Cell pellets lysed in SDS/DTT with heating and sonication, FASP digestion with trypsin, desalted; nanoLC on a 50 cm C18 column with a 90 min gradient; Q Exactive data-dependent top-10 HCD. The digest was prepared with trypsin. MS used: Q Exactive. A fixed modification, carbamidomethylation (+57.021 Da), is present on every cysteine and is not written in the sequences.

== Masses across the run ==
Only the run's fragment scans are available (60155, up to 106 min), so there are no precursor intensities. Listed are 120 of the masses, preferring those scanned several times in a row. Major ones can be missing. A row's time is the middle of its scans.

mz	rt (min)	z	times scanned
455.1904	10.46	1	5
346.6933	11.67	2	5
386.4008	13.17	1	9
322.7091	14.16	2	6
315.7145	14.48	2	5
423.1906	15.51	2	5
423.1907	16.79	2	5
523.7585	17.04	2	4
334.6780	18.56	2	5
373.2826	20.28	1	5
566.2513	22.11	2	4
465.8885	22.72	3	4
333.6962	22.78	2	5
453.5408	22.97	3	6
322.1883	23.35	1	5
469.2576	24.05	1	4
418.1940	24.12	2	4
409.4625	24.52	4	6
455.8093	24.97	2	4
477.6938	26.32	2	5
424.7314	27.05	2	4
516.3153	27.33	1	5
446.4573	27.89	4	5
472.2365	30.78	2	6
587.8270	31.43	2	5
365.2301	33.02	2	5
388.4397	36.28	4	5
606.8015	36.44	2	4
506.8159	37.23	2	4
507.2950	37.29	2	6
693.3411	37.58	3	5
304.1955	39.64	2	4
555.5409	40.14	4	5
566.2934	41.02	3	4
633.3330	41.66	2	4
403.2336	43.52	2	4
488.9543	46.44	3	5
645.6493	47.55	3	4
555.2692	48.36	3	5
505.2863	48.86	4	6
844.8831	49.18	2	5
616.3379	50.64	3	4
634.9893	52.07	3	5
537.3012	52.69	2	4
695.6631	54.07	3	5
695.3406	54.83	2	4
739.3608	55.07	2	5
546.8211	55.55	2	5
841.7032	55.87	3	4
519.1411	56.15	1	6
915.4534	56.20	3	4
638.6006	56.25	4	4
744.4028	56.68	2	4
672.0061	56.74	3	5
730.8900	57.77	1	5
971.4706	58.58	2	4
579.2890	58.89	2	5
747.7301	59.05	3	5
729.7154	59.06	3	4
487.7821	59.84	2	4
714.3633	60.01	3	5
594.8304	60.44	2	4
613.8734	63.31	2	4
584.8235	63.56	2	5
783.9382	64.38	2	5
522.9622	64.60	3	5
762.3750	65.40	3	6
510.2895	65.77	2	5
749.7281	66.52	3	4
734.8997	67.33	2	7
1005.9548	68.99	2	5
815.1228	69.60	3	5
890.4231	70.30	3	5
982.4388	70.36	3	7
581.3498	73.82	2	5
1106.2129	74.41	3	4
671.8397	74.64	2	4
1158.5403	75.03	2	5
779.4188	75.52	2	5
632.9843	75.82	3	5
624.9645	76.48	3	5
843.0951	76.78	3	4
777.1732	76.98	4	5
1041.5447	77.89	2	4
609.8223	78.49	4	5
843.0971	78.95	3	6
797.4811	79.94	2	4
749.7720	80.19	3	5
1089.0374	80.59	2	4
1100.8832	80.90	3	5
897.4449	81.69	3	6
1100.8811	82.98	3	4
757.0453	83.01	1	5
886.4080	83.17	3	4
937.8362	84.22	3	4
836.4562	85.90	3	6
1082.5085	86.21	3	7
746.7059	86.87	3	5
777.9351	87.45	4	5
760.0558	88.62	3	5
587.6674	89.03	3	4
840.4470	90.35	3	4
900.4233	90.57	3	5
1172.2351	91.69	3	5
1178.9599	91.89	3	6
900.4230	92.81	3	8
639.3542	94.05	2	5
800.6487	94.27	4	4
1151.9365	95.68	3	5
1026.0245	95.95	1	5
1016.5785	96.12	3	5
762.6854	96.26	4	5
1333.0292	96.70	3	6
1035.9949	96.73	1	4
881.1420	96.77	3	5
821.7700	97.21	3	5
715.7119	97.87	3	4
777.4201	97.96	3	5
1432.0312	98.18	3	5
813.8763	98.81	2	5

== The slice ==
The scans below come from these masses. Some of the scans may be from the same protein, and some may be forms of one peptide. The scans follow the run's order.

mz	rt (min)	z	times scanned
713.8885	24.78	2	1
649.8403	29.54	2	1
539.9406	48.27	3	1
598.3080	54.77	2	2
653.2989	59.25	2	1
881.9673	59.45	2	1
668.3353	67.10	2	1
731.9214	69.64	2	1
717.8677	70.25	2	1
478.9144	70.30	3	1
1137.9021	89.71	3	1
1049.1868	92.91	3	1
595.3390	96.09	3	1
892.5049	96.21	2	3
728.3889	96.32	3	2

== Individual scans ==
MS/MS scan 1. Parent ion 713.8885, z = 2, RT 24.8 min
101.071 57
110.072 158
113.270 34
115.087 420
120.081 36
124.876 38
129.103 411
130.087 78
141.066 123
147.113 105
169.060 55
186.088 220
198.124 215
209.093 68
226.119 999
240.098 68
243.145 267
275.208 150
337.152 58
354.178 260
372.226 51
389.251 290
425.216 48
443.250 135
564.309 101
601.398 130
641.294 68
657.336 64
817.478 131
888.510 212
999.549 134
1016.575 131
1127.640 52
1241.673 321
Peptide: ANPQQATDLVNKK
How sure: 99%
Close rivals: none
Source protein: Aspartyl/glutamyl-tRNA(Asn/Gln) amidotransferase subunit B (gatB, A0A0B7GYJ2, Treponema phagedenis)
Annotated peaks:
- 147.113: y1
- 275.208: y2
- 389.251: y3
- 601.398: y5
- 817.478: y7
- 888.510: y8
- 1016.575: y9
- 1241.673: y11
- 186.088: b2
- 129.103: y1-H2O
- 130.087: y1-NH3
- 372.226: y3-NH3
- 999.549: y9-NH3
- 564.309: y10-NH3++
- 169.060: b2-NH3
- 354.178: PQQ internal
- 425.216: PQQA internal
- 101.071: immonium Q

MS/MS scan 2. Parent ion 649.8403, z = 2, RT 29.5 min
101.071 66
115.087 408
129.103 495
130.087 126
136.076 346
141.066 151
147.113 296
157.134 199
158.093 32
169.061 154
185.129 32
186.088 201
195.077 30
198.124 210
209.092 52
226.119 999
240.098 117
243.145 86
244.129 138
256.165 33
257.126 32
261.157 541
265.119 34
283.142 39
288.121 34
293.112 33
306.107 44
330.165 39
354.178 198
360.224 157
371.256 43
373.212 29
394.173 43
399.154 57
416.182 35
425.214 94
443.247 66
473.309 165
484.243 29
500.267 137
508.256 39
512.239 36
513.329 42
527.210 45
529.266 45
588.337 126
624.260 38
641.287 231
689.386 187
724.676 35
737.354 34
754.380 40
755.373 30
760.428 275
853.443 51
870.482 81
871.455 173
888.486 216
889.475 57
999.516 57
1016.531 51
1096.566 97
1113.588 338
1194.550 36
Compared with scan 1, the neutral mass is about 128.10 Da lighter. Recurring here: that scan's b2 and y1. Moved by the same mass: scan 1's y3 to 261.157 (y2 here), y5 to 473.309 (y4 here), y7 to 689.386 (y6 here), y8 to 760.428 (y7 here), y9 to 888.486 (y8 here).
Peptide: ANPQQATDLVNK
How sure: 99%
Close rivals: none
Source protein: Aspartyl/glutamyl-tRNA(Asn/Gln) amidotransferase subunit B (gatB, A0A0B7GYJ2, Treponema phagedenis)
Annotated peaks:
- 147.113: y1
- 261.157: y2
- 360.224: y3
- 473.309: y4
- 588.337: y5
- 689.386: y6
- 760.428: y7
- 888.486: y8
- 1016.531: y9
- 1113.588: y10
- 186.088: b2
- 283.142: b3
- 129.103: y1-H2O
- 130.087: y1-NH3
- 243.145: y2-H2O
- 244.129: y2-NH3
- 870.482: y8-H2O
- 871.455: y8-NH3
- 999.516: y9-NH3
- 500.267: y9-NH3++
- 1096.566: y10-NH3
- 169.061: b2-NH3
- 394.173: b4-NH3
- 158.093: a2
- 198.124: PQ-CO internal
- 226.119: PQ internal
- 257.126: QQ internal
- 288.121: ATD internal
- 330.165: TDL internal
- 354.178: PQQ internal
- 425.214: PQQA internal
- 641.287: PQQATD internal
- 101.071: immonium Q

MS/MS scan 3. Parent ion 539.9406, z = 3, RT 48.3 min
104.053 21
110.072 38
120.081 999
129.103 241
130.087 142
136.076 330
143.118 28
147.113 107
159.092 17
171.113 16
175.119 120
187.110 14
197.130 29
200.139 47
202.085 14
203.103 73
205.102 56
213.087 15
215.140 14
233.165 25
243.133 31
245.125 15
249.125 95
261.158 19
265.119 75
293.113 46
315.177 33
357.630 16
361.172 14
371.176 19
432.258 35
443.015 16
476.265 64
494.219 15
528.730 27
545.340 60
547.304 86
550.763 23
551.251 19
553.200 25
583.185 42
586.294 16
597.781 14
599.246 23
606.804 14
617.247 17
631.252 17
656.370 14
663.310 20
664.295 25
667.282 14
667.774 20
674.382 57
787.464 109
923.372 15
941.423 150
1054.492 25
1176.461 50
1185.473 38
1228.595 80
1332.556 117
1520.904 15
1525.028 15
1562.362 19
Peptide: unidentified

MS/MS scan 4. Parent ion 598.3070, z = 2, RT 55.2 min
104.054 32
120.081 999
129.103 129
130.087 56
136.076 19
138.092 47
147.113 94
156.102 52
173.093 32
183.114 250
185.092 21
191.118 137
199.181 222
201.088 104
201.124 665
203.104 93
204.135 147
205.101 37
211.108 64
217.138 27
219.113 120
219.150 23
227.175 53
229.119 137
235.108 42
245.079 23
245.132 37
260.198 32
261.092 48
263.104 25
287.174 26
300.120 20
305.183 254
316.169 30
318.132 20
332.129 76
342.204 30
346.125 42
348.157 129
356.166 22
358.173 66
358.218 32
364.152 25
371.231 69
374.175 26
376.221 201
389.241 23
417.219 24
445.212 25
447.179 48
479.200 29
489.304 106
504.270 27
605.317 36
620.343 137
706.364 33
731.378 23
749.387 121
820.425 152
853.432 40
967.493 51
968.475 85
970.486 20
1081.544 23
Peptide: EVFAEMLATGK
How sure: 99%
Close rivals: none
Source protein: Aspartyl/glutamyl-tRNA(Asn/Gln) amidotransferase subunit B (gatB, A0A0B7GYJ2, Treponema phagedenis)
Annotated peaks:
- 147.113: y1
- 204.135: y2
- 305.183: y3
- 376.221: y4
- 489.304: y5
- 620.343: y6
- 749.387: y7
- 820.425: y8
- 967.493: y9
- 229.119: b2
- 129.103: y1-H2O
- 130.087: y1-NH3
- 287.174: y3-H2O
- 731.378: y7-H2O
- 211.108: b2-H2O
- 358.173: b3-H2O
- 201.124: a2
- 173.093: AT internal
- 191.118: FA-CO internal
- 201.088: AE internal
- 217.138: ML-CO internal
- 219.113: FA internal
- 245.132: ML internal
- 261.092: EM internal
- 316.169: MLA internal
- 332.129: AEM internal
- 348.157: FAE internal
- 356.166: EML-H2O internal
- 374.175: EML internal
- 417.219: MLAT internal
- 445.212: AEML internal
- 479.200: FAEM internal
- 104.054: immonium M
- 120.081: immonium F
Likely co-fragmented peptide: LLDFTTDEIK [z=2] - b2 227.175, y2 260.198, b3 342.204, y3 389.241, y4 504.270, y5 605.317, y6 706.364, y7 853.432, y9 1081.544

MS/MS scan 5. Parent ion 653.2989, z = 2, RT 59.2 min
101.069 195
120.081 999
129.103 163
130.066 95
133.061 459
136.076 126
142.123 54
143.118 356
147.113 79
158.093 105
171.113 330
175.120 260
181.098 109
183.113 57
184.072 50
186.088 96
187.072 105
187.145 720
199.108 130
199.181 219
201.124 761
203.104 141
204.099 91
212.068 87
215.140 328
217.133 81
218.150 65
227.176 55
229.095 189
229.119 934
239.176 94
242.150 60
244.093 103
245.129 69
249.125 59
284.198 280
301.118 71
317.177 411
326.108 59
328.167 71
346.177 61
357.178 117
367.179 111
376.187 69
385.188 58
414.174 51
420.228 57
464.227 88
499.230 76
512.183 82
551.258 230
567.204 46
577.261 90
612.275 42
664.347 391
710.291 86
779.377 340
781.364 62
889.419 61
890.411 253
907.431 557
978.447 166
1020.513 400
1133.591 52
Peptide: not identified
Several fragments fit a peptide of similar m/z: GIIIQDISSAMR [z=2] - b2 171.113, y1 175.120, b3 284.198, y4 464.227, y5 551.258, y6 664.347, y8 907.431, y9 1020.513, y10 1133.591

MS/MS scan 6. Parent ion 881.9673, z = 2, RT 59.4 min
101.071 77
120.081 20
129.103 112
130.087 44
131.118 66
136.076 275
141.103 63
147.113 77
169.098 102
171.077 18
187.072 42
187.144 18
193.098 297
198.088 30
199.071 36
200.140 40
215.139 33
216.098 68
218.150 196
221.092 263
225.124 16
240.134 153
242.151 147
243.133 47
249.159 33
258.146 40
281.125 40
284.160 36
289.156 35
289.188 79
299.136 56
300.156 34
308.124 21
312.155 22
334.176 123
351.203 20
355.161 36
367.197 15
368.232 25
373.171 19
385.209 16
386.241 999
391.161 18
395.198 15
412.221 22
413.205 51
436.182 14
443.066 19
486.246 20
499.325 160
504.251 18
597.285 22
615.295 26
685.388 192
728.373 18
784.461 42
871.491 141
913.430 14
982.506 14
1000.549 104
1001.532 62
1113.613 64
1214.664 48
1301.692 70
Peptide: GYIQSTIESVGELPAAK
How sure: 99%
Close rivals: none
Source protein: Aspartyl/glutamyl-tRNA(Asn/Gln) amidotransferase subunit B (gatB, A0A0B7GYJ2, Treponema phagedenis)
Annotated peaks:
- 147.113: y1
- 218.150: y2
- 289.188: y3
- 386.241: y4
- 499.325: y5
- 685.388: y7
- 784.461: y8
- 871.491: y9
- 1113.613: y11
- 1214.664: y12
- 1301.692: y13
- 221.092: b2
- 334.176: b3
- 129.103: y1-H2O
- 130.087: y1-NH3
- 200.140: y2-H2O
- 368.232: y4-H2O
- 193.098: a2
- 141.103: PA-CO internal
- 169.098: PA internal
- 187.072: GE internal
- 187.144: TI-CO internal
- 198.088: QS-H2O internal
- 215.139: TI internal
- 216.098: QS internal
- 225.124: IE-H2O internal
- 240.134: PAA internal
- 242.151: IQ internal
- 243.133: IE internal
- 300.156: GEL internal
- 373.171: ESVG internal
- 101.071: immonium Q
- 136.076: immonium Y

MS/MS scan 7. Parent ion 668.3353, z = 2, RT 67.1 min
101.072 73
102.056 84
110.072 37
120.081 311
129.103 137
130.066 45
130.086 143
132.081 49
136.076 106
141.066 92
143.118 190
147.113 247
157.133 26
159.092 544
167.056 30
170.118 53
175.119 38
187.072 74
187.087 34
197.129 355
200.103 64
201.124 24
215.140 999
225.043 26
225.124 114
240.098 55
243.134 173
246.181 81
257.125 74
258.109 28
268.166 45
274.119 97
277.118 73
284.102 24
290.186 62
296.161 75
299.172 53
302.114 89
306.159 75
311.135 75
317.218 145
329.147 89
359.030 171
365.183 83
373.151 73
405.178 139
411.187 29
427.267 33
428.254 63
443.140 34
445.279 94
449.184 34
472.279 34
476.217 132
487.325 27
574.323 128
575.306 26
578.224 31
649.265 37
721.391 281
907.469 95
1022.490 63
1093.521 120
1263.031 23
Peptide: ELADWFEQAVK
How sure: 99%
Close rivals: none
Source protein: Aspartyl/glutamyl-tRNA(Asn/Gln) amidotransferase subunit B (gatB, A0A0B7GYJ2, Treponema phagedenis)
Annotated peaks:
- 147.113: y1
- 246.181: y2
- 317.218: y3
- 445.279: y4
- 574.323: y5
- 721.391: y6
- 907.469: y7
- 1022.490: y8
- 1093.521: y9
- 243.134: b2
- 129.103: y1-H2O
- 130.086: y1-NH3
- 427.267: y4-H2O
- 428.254: y4-NH3
- 225.124: b2-H2O
- 296.161: b3-H2O
- 411.187: b4-H2O
- 102.056: a1
- 215.140: a2
- 187.072: AD internal
- 200.103: QA internal
- 240.098: EQ-H2O internal
- 258.109: EQ internal
- 274.119: DW-CO internal
- 277.118: FE internal
- 299.172: QAV internal
- 302.114: DW internal
- 311.135: EQA-H2O internal
- 329.147: EQA internal
- 373.151: ADW internal
- 405.178: FEQ internal
- 449.184: DWF internal
- 476.217: FEQA internal
- 578.224: DWFE internal
- 101.072: immonium Q
- 120.081: immonium F
- 159.092: immonium W

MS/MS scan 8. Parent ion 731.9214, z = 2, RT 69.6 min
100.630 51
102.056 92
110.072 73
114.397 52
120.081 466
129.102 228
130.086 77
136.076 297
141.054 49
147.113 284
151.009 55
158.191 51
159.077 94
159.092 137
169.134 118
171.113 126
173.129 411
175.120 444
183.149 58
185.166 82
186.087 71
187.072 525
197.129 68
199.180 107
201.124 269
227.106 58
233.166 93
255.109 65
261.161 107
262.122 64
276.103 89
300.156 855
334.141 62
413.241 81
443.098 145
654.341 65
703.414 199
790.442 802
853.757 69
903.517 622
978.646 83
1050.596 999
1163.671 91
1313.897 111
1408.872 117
Peptide: DALIFISSTGIAVR
How sure: 99%
Close rivals: none
Source protein: Cobalamin biosynthesis protein CbiG (cbiG, S6A829, Treponema pedis)
Annotated peaks:
- 175.120: y1
- 703.414: y7
- 790.442: y8
- 903.517: y9
- 1050.596: y10
- 1163.671: y11
- 187.072: b2
- 300.156: b3
- 413.241: b4
- 159.077: a2
- 171.113: GI internal
- 173.129: IS-CO internal
- 201.124: IS internal
- 233.166: IF-CO internal
- 261.161: IF internal
- 120.081: immonium F

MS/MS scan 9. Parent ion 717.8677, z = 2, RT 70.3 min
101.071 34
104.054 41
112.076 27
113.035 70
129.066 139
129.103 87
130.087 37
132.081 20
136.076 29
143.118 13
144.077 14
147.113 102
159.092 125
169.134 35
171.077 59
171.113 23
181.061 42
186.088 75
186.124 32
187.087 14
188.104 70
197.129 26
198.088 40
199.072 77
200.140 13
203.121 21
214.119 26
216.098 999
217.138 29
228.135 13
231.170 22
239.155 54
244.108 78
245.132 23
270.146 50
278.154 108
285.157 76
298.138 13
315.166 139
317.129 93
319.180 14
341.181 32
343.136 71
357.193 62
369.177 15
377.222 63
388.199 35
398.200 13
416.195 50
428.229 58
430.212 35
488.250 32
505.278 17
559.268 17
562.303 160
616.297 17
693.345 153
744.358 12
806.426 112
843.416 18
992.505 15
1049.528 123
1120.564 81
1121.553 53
Peptide: TNVAGWLMGQVMK
How sure: 99%
Close rivals: none
Source protein: Aspartyl/glutamyl-tRNA(Asn/Gln) amidotransferase subunit B (gatB, A0A0B7GYJ2, Treponema phagedenis)
Annotated peaks:
- 147.113: y1
- 278.154: y2
- 377.222: y3
- 505.278: y4
- 562.303: y5
- 693.345: y6
- 806.426: y7
- 992.505: y8
- 1049.528: y9
- 1120.564: y10
- 216.098: b2
- 315.166: b3
- 129.103: y1-H2O
- 130.087: y1-NH3
- 488.250: y4-NH3
- 198.088: b2-H2O
- 199.072: b2-NH3
- 298.138: b3-NH3
- 369.177: b4-NH3
- 188.104: a2
- 129.066: AG internal
- 143.118: VA-CO internal
- 171.113: VA internal
- 186.088: GQ internal
- 186.124: NV-CO internal
- 200.140: QV-CO internal
- 214.119: NV internal
- 217.138: LM-CO internal
- 228.135: QV internal
- 244.108: GW internal
- 245.132: LM internal
- 285.157: NVA internal
- 317.129: MGQ internal
- 357.193: GWL internal
- 416.195: MGQV internal
- 428.229: AGWL internal
- 430.212: LMGQ internal
- 101.071: immonium Q
- 104.054: immonium M
- 159.092: immonium W

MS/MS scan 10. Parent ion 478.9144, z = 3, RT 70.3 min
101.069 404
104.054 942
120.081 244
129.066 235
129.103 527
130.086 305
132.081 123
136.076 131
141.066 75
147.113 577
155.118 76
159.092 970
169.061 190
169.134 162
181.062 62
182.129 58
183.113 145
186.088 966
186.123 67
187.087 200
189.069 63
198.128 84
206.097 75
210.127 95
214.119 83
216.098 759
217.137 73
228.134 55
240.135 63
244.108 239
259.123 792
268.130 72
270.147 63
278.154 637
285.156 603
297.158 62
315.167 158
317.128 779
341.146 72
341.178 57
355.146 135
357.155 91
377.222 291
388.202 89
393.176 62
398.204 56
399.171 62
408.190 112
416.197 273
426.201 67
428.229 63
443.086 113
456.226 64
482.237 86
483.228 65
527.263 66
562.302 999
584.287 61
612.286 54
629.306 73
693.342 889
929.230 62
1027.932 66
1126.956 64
The same neutral mass as scan 9, in a different charge state and at about the same time. Recurring here: that scan's b2, b3, y1, y2, y3, y5 and y6.
Peptide: TNVAGWLMGQVMK
How sure: 99%
Close rivals: none
Source protein: Aspartyl/glutamyl-tRNA(Asn/Gln) amidotransferase subunit B (gatB, A0A0B7GYJ2, Treponema phagedenis)
Annotated peaks:
- 147.113: y1
- 278.154: y2
- 377.222: y3
- 562.302: y5
- 693.342: y6
- 216.098: b2
- 315.167: b3
- 629.306: b6
- 129.103: y1-H2O
- 130.086: y1-NH3
- 297.158: b3-H2O
- 426.201: b5-NH3
- 129.066: AG internal
- 186.088: GQ internal
- 186.123: NV-CO internal
- 189.069: MG internal
- 214.119: NV internal
- 228.134: QV internal
- 244.108: GW internal
- 285.156: NVA internal
- 317.128: MGQ internal
- 416.197: MGQV internal
- 428.229: AGWL internal
- 104.054: immonium M
- 159.092: immonium W

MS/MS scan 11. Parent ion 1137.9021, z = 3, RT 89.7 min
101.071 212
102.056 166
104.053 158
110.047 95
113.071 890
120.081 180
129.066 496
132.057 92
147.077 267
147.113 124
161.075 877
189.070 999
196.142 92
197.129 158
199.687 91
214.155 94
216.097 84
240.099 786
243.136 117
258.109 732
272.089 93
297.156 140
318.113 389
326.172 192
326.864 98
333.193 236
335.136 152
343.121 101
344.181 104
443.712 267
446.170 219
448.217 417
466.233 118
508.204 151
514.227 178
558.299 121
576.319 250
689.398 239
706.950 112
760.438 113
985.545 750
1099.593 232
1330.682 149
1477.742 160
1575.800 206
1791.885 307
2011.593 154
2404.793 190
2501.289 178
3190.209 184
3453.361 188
Peptide: GMEQISDSAFIETIVSQVFTENPQAIKDWK
How sure: 90%
Close rivals: none
Source protein: Aspartyl/glutamyl-tRNA(Asn/Gln) amidotransferase subunit B (gatB, A0A0B7GYJ2, Treponema phagedenis)
Annotated peaks:
- 147.113: y1
- 333.193: y2
- 448.217: y3
- 576.319: y4
- 689.398: y5
- 760.438: y6
- 985.545: y8
- 1099.593: y9
- 1575.800: y13
- 189.070: b2
- 318.113: b3
- 446.170: b4
- 216.097: y3-NH3++
- 558.299: y4-H2O
- 161.075: a2
- 240.099: EQ-H2O internal
- 243.136: IE internal
- 258.109: EQ internal
- 297.156: PQA internal
- 326.172: IET-H2O internal
- 344.181: IET internal
- 101.071: immonium Q
- 102.056: immonium E
- 104.053: immonium M
- 120.081: immonium F

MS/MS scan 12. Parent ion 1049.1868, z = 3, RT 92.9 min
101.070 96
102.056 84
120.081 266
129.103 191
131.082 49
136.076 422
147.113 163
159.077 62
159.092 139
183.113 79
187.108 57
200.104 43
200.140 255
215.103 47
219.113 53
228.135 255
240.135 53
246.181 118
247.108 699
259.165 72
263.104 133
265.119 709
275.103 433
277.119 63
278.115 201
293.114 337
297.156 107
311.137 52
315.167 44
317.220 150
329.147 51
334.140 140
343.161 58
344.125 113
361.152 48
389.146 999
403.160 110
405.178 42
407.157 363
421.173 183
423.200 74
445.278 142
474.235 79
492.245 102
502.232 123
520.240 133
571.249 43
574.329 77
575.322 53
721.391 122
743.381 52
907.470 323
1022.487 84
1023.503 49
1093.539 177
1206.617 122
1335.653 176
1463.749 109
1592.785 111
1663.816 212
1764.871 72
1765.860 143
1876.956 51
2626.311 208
Against scan 7, this peptide measures about 1809.88 Da heavier. Recurring here: scan 7's y2, y3, y4, y5, y6, y7, y8 and y9.
Peptide: EYNLSAFDVQTLTAEKELADWFEQAVK
How sure: 99%
Close rivals: none
Source protein: Aspartyl/glutamyl-tRNA(Asn/Gln) amidotransferase subunit B (gatB, A0A0B7GYJ2, Treponema phagedenis)
Annotated peaks:
- 147.113: y1
- 246.181: y2
- 317.220: y3
- 445.278: y4
- 574.329: y5
- 721.391: y6
- 907.470: y7
- 1022.487: y8
- 1093.539: y9
- 1206.617: y10
- 1335.653: y11
- 1463.749: y12
- 1592.785: y13
- 1663.816: y14
- 1764.871: y15
- 2626.311: y23
- 293.114: b2
- 407.157: b3
- 520.240: b4
- 129.103: y1-H2O
- 275.103: b2-H2O
- 389.146: b3-H2O
- 502.232: b4-H2O
- 102.056: a1
- 265.119: a2
- 492.245: a4
- 131.082: SA-CO internal
- 159.077: SA internal
- 187.108: DV-CO internal
- 200.104: QA internal
- 200.140: NL-CO internal
- 215.103: DV internal
- 219.113: AF internal
- 228.135: NL internal
- 263.104: FD internal
- 277.119: FE internal
- 278.115: YN internal
- 297.156: NLS-H2O internal
- 311.137: EQA-H2O internal
- 315.167: NLS internal
- 329.147: EQA internal
- 334.140: AFD internal
- 343.161: DVQ internal
- 405.178: FEQ internal
- 421.173: SAFD internal
- 101.070: immonium Q
- 120.081: immonium F
- 136.076: immonium Y
- 159.092: immonium W
- 1765.860: y15 13C

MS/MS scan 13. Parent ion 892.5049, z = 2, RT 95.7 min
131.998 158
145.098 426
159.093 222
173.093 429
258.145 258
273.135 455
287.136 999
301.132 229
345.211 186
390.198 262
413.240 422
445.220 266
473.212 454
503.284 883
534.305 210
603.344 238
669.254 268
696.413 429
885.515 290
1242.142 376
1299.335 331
Peptide: TANWILAEVLAVLNEK
How sure: 90%
Close rivals: none
Source protein: Aspartyl/glutamyl-tRNA(Asn/Gln) amidotransferase subunit B (gatB, A0A0B7GYJ2, Treponema phagedenis)
Annotated peaks:
- 390.198: y3
- 503.284: y4
- 173.093: b2
- 287.136: b3
- 473.212: b4
- 258.145: y2-H2O
- 534.305: y10-H2O++
- 145.098: a2
- 445.220: a4
- 273.135: NW-CO internal
- 301.132: NW internal
- 413.240: LAEV internal
- 159.093: immonium W

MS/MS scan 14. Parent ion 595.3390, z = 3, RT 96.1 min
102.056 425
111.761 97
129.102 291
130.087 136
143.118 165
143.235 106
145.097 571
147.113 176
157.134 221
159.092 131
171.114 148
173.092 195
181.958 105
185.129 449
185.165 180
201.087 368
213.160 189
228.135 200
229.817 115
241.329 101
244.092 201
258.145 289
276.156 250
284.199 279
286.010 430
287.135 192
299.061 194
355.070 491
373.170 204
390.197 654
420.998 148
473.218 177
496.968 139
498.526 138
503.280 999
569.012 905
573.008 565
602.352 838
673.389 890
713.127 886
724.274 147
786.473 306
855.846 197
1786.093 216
Same neutral mass as scan 13, in a different charge state and at about the same time. Shared peaks include that scan's b2, b3, b4, y3 and y4.
Peptide: TANWILAEVLAVLNEK
How sure: 99%
Close rivals: none
Source protein: Aspartyl/glutamyl-tRNA(Asn/Gln) amidotransferase subunit B (gatB, A0A0B7GYJ2, Treponema phagedenis)
Annotated peaks:
- 147.113: y1
- 276.156: y2
- 390.197: y3
- 503.280: y4
- 602.352: y5
- 673.389: y6
- 786.473: y7
- 173.092: b2
- 287.135: b3
- 473.218: b4
- 129.102: y1-H2O
- 130.087: y1-NH3
- 258.145: y2-H2O
- 373.170: y3-NH3
- 145.097: a2
- 143.118: AV-CO internal
- 157.134: LA-CO internal
- 171.114: AV internal
- 185.129: LA internal
- 185.165: VL-CO internal
- 201.087: AE internal
- 213.160: VL internal
- 228.135: LN internal
- 244.092: NE internal
- 284.199: VLA internal
- 102.056: immonium E
- 159.092: immonium W

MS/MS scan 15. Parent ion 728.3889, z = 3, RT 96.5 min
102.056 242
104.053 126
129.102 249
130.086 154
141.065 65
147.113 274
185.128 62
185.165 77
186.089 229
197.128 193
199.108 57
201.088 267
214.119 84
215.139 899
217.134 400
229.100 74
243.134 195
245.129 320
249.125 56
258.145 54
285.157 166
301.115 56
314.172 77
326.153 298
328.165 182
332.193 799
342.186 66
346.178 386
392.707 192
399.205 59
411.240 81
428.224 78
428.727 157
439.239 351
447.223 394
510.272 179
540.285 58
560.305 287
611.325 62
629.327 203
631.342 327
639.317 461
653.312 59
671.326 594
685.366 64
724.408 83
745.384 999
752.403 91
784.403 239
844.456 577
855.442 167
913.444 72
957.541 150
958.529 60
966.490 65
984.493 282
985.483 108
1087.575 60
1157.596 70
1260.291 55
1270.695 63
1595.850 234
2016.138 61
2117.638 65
Peptide: ELPFTPPMLAELVNAIDGQK
How sure: 98%
Close rivals: none
Source protein: Aspartyl/glutamyl-tRNA(Asn/Gln) amidotransferase subunit B (gatB, A0A0B7GYJ2, Treponema phagedenis)
Annotated peaks:
- 147.113: y1
- 332.193: y3
- 447.223: y4
- 560.305: y5
- 631.342: y6
- 745.384: y7
- 844.456: y8
- 957.541: y9
- 1270.695: y12
- 1595.850: y15
- 243.134: b2
- 685.366: b6
- 913.444: b8
- 129.102: y1-H2O
- 130.086: y1-NH3
- 258.145: y2-NH3
- 102.056: a1
- 215.139: a2
- 185.128: LA internal
- 186.089: NA internal
- 199.108: TP internal
- 201.088: AE internal
- 214.119: VN internal
- 217.134: PF-CO internal
- 229.100: PM internal
- 245.129: PF internal
- 249.125: FT internal
- 285.157: VNA internal
- 301.115: DGQ internal
- 314.172: LAE internal
- 326.153: PPM internal
- 328.165: PFT-H2O internal
- 342.186: PML internal
- 346.178: PFT internal
- 439.239: PPML internal
- 510.272: PPMLA internal
- 540.285: PFTPP internal
- 639.317: PPMLAE internal
- 671.326: PFTPPM internal
- 104.053: immonium M

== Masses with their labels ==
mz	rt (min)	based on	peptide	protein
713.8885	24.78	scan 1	ANPQQATDLVNKK	gatB
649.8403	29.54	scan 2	ANPQQATDLVNK	gatB
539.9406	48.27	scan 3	unknown	-
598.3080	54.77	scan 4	EVFAEMLATGK	gatB
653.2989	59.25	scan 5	unknown	-
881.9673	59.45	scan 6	GYIQSTIESVGELPAAK	gatB
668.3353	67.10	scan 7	ELADWFEQAVK	gatB
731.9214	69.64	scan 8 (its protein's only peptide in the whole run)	DALIFISSTGIAVR	cbiG (rests on one peptide)
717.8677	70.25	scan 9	TNVAGWLMGQVMK	gatB
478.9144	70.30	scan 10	TNVAGWLMGQVMK	gatB
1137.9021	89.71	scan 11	GMEQISDSAFIETIVSQVFTENPQAIKDWK	gatB
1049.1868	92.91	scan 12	EYNLSAFDVQTLTAEKELADWFEQAVK	gatB
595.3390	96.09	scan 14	TANWILAEVLAVLNEK	gatB
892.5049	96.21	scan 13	TANWILAEVLAVLNEK	gatB
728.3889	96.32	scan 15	ELPFTPPMLAELVNAIDGQK	gatB

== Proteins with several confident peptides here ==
- Scans 1, 2, 4, 6, 7, 9, 10, 11, 12, 13, 14 and 15: 10 peptides of Aspartyl/glutamyl-tRNA(Asn/Gln) amidotransferase subunit B (gatB, A0A0B7GYJ2, Treponema phagedenis). These scans cover residues 302-318, 325-351, 359-374, 380-399, 407-417, 427-456, 460-472 and 478-490 of its 494 residues.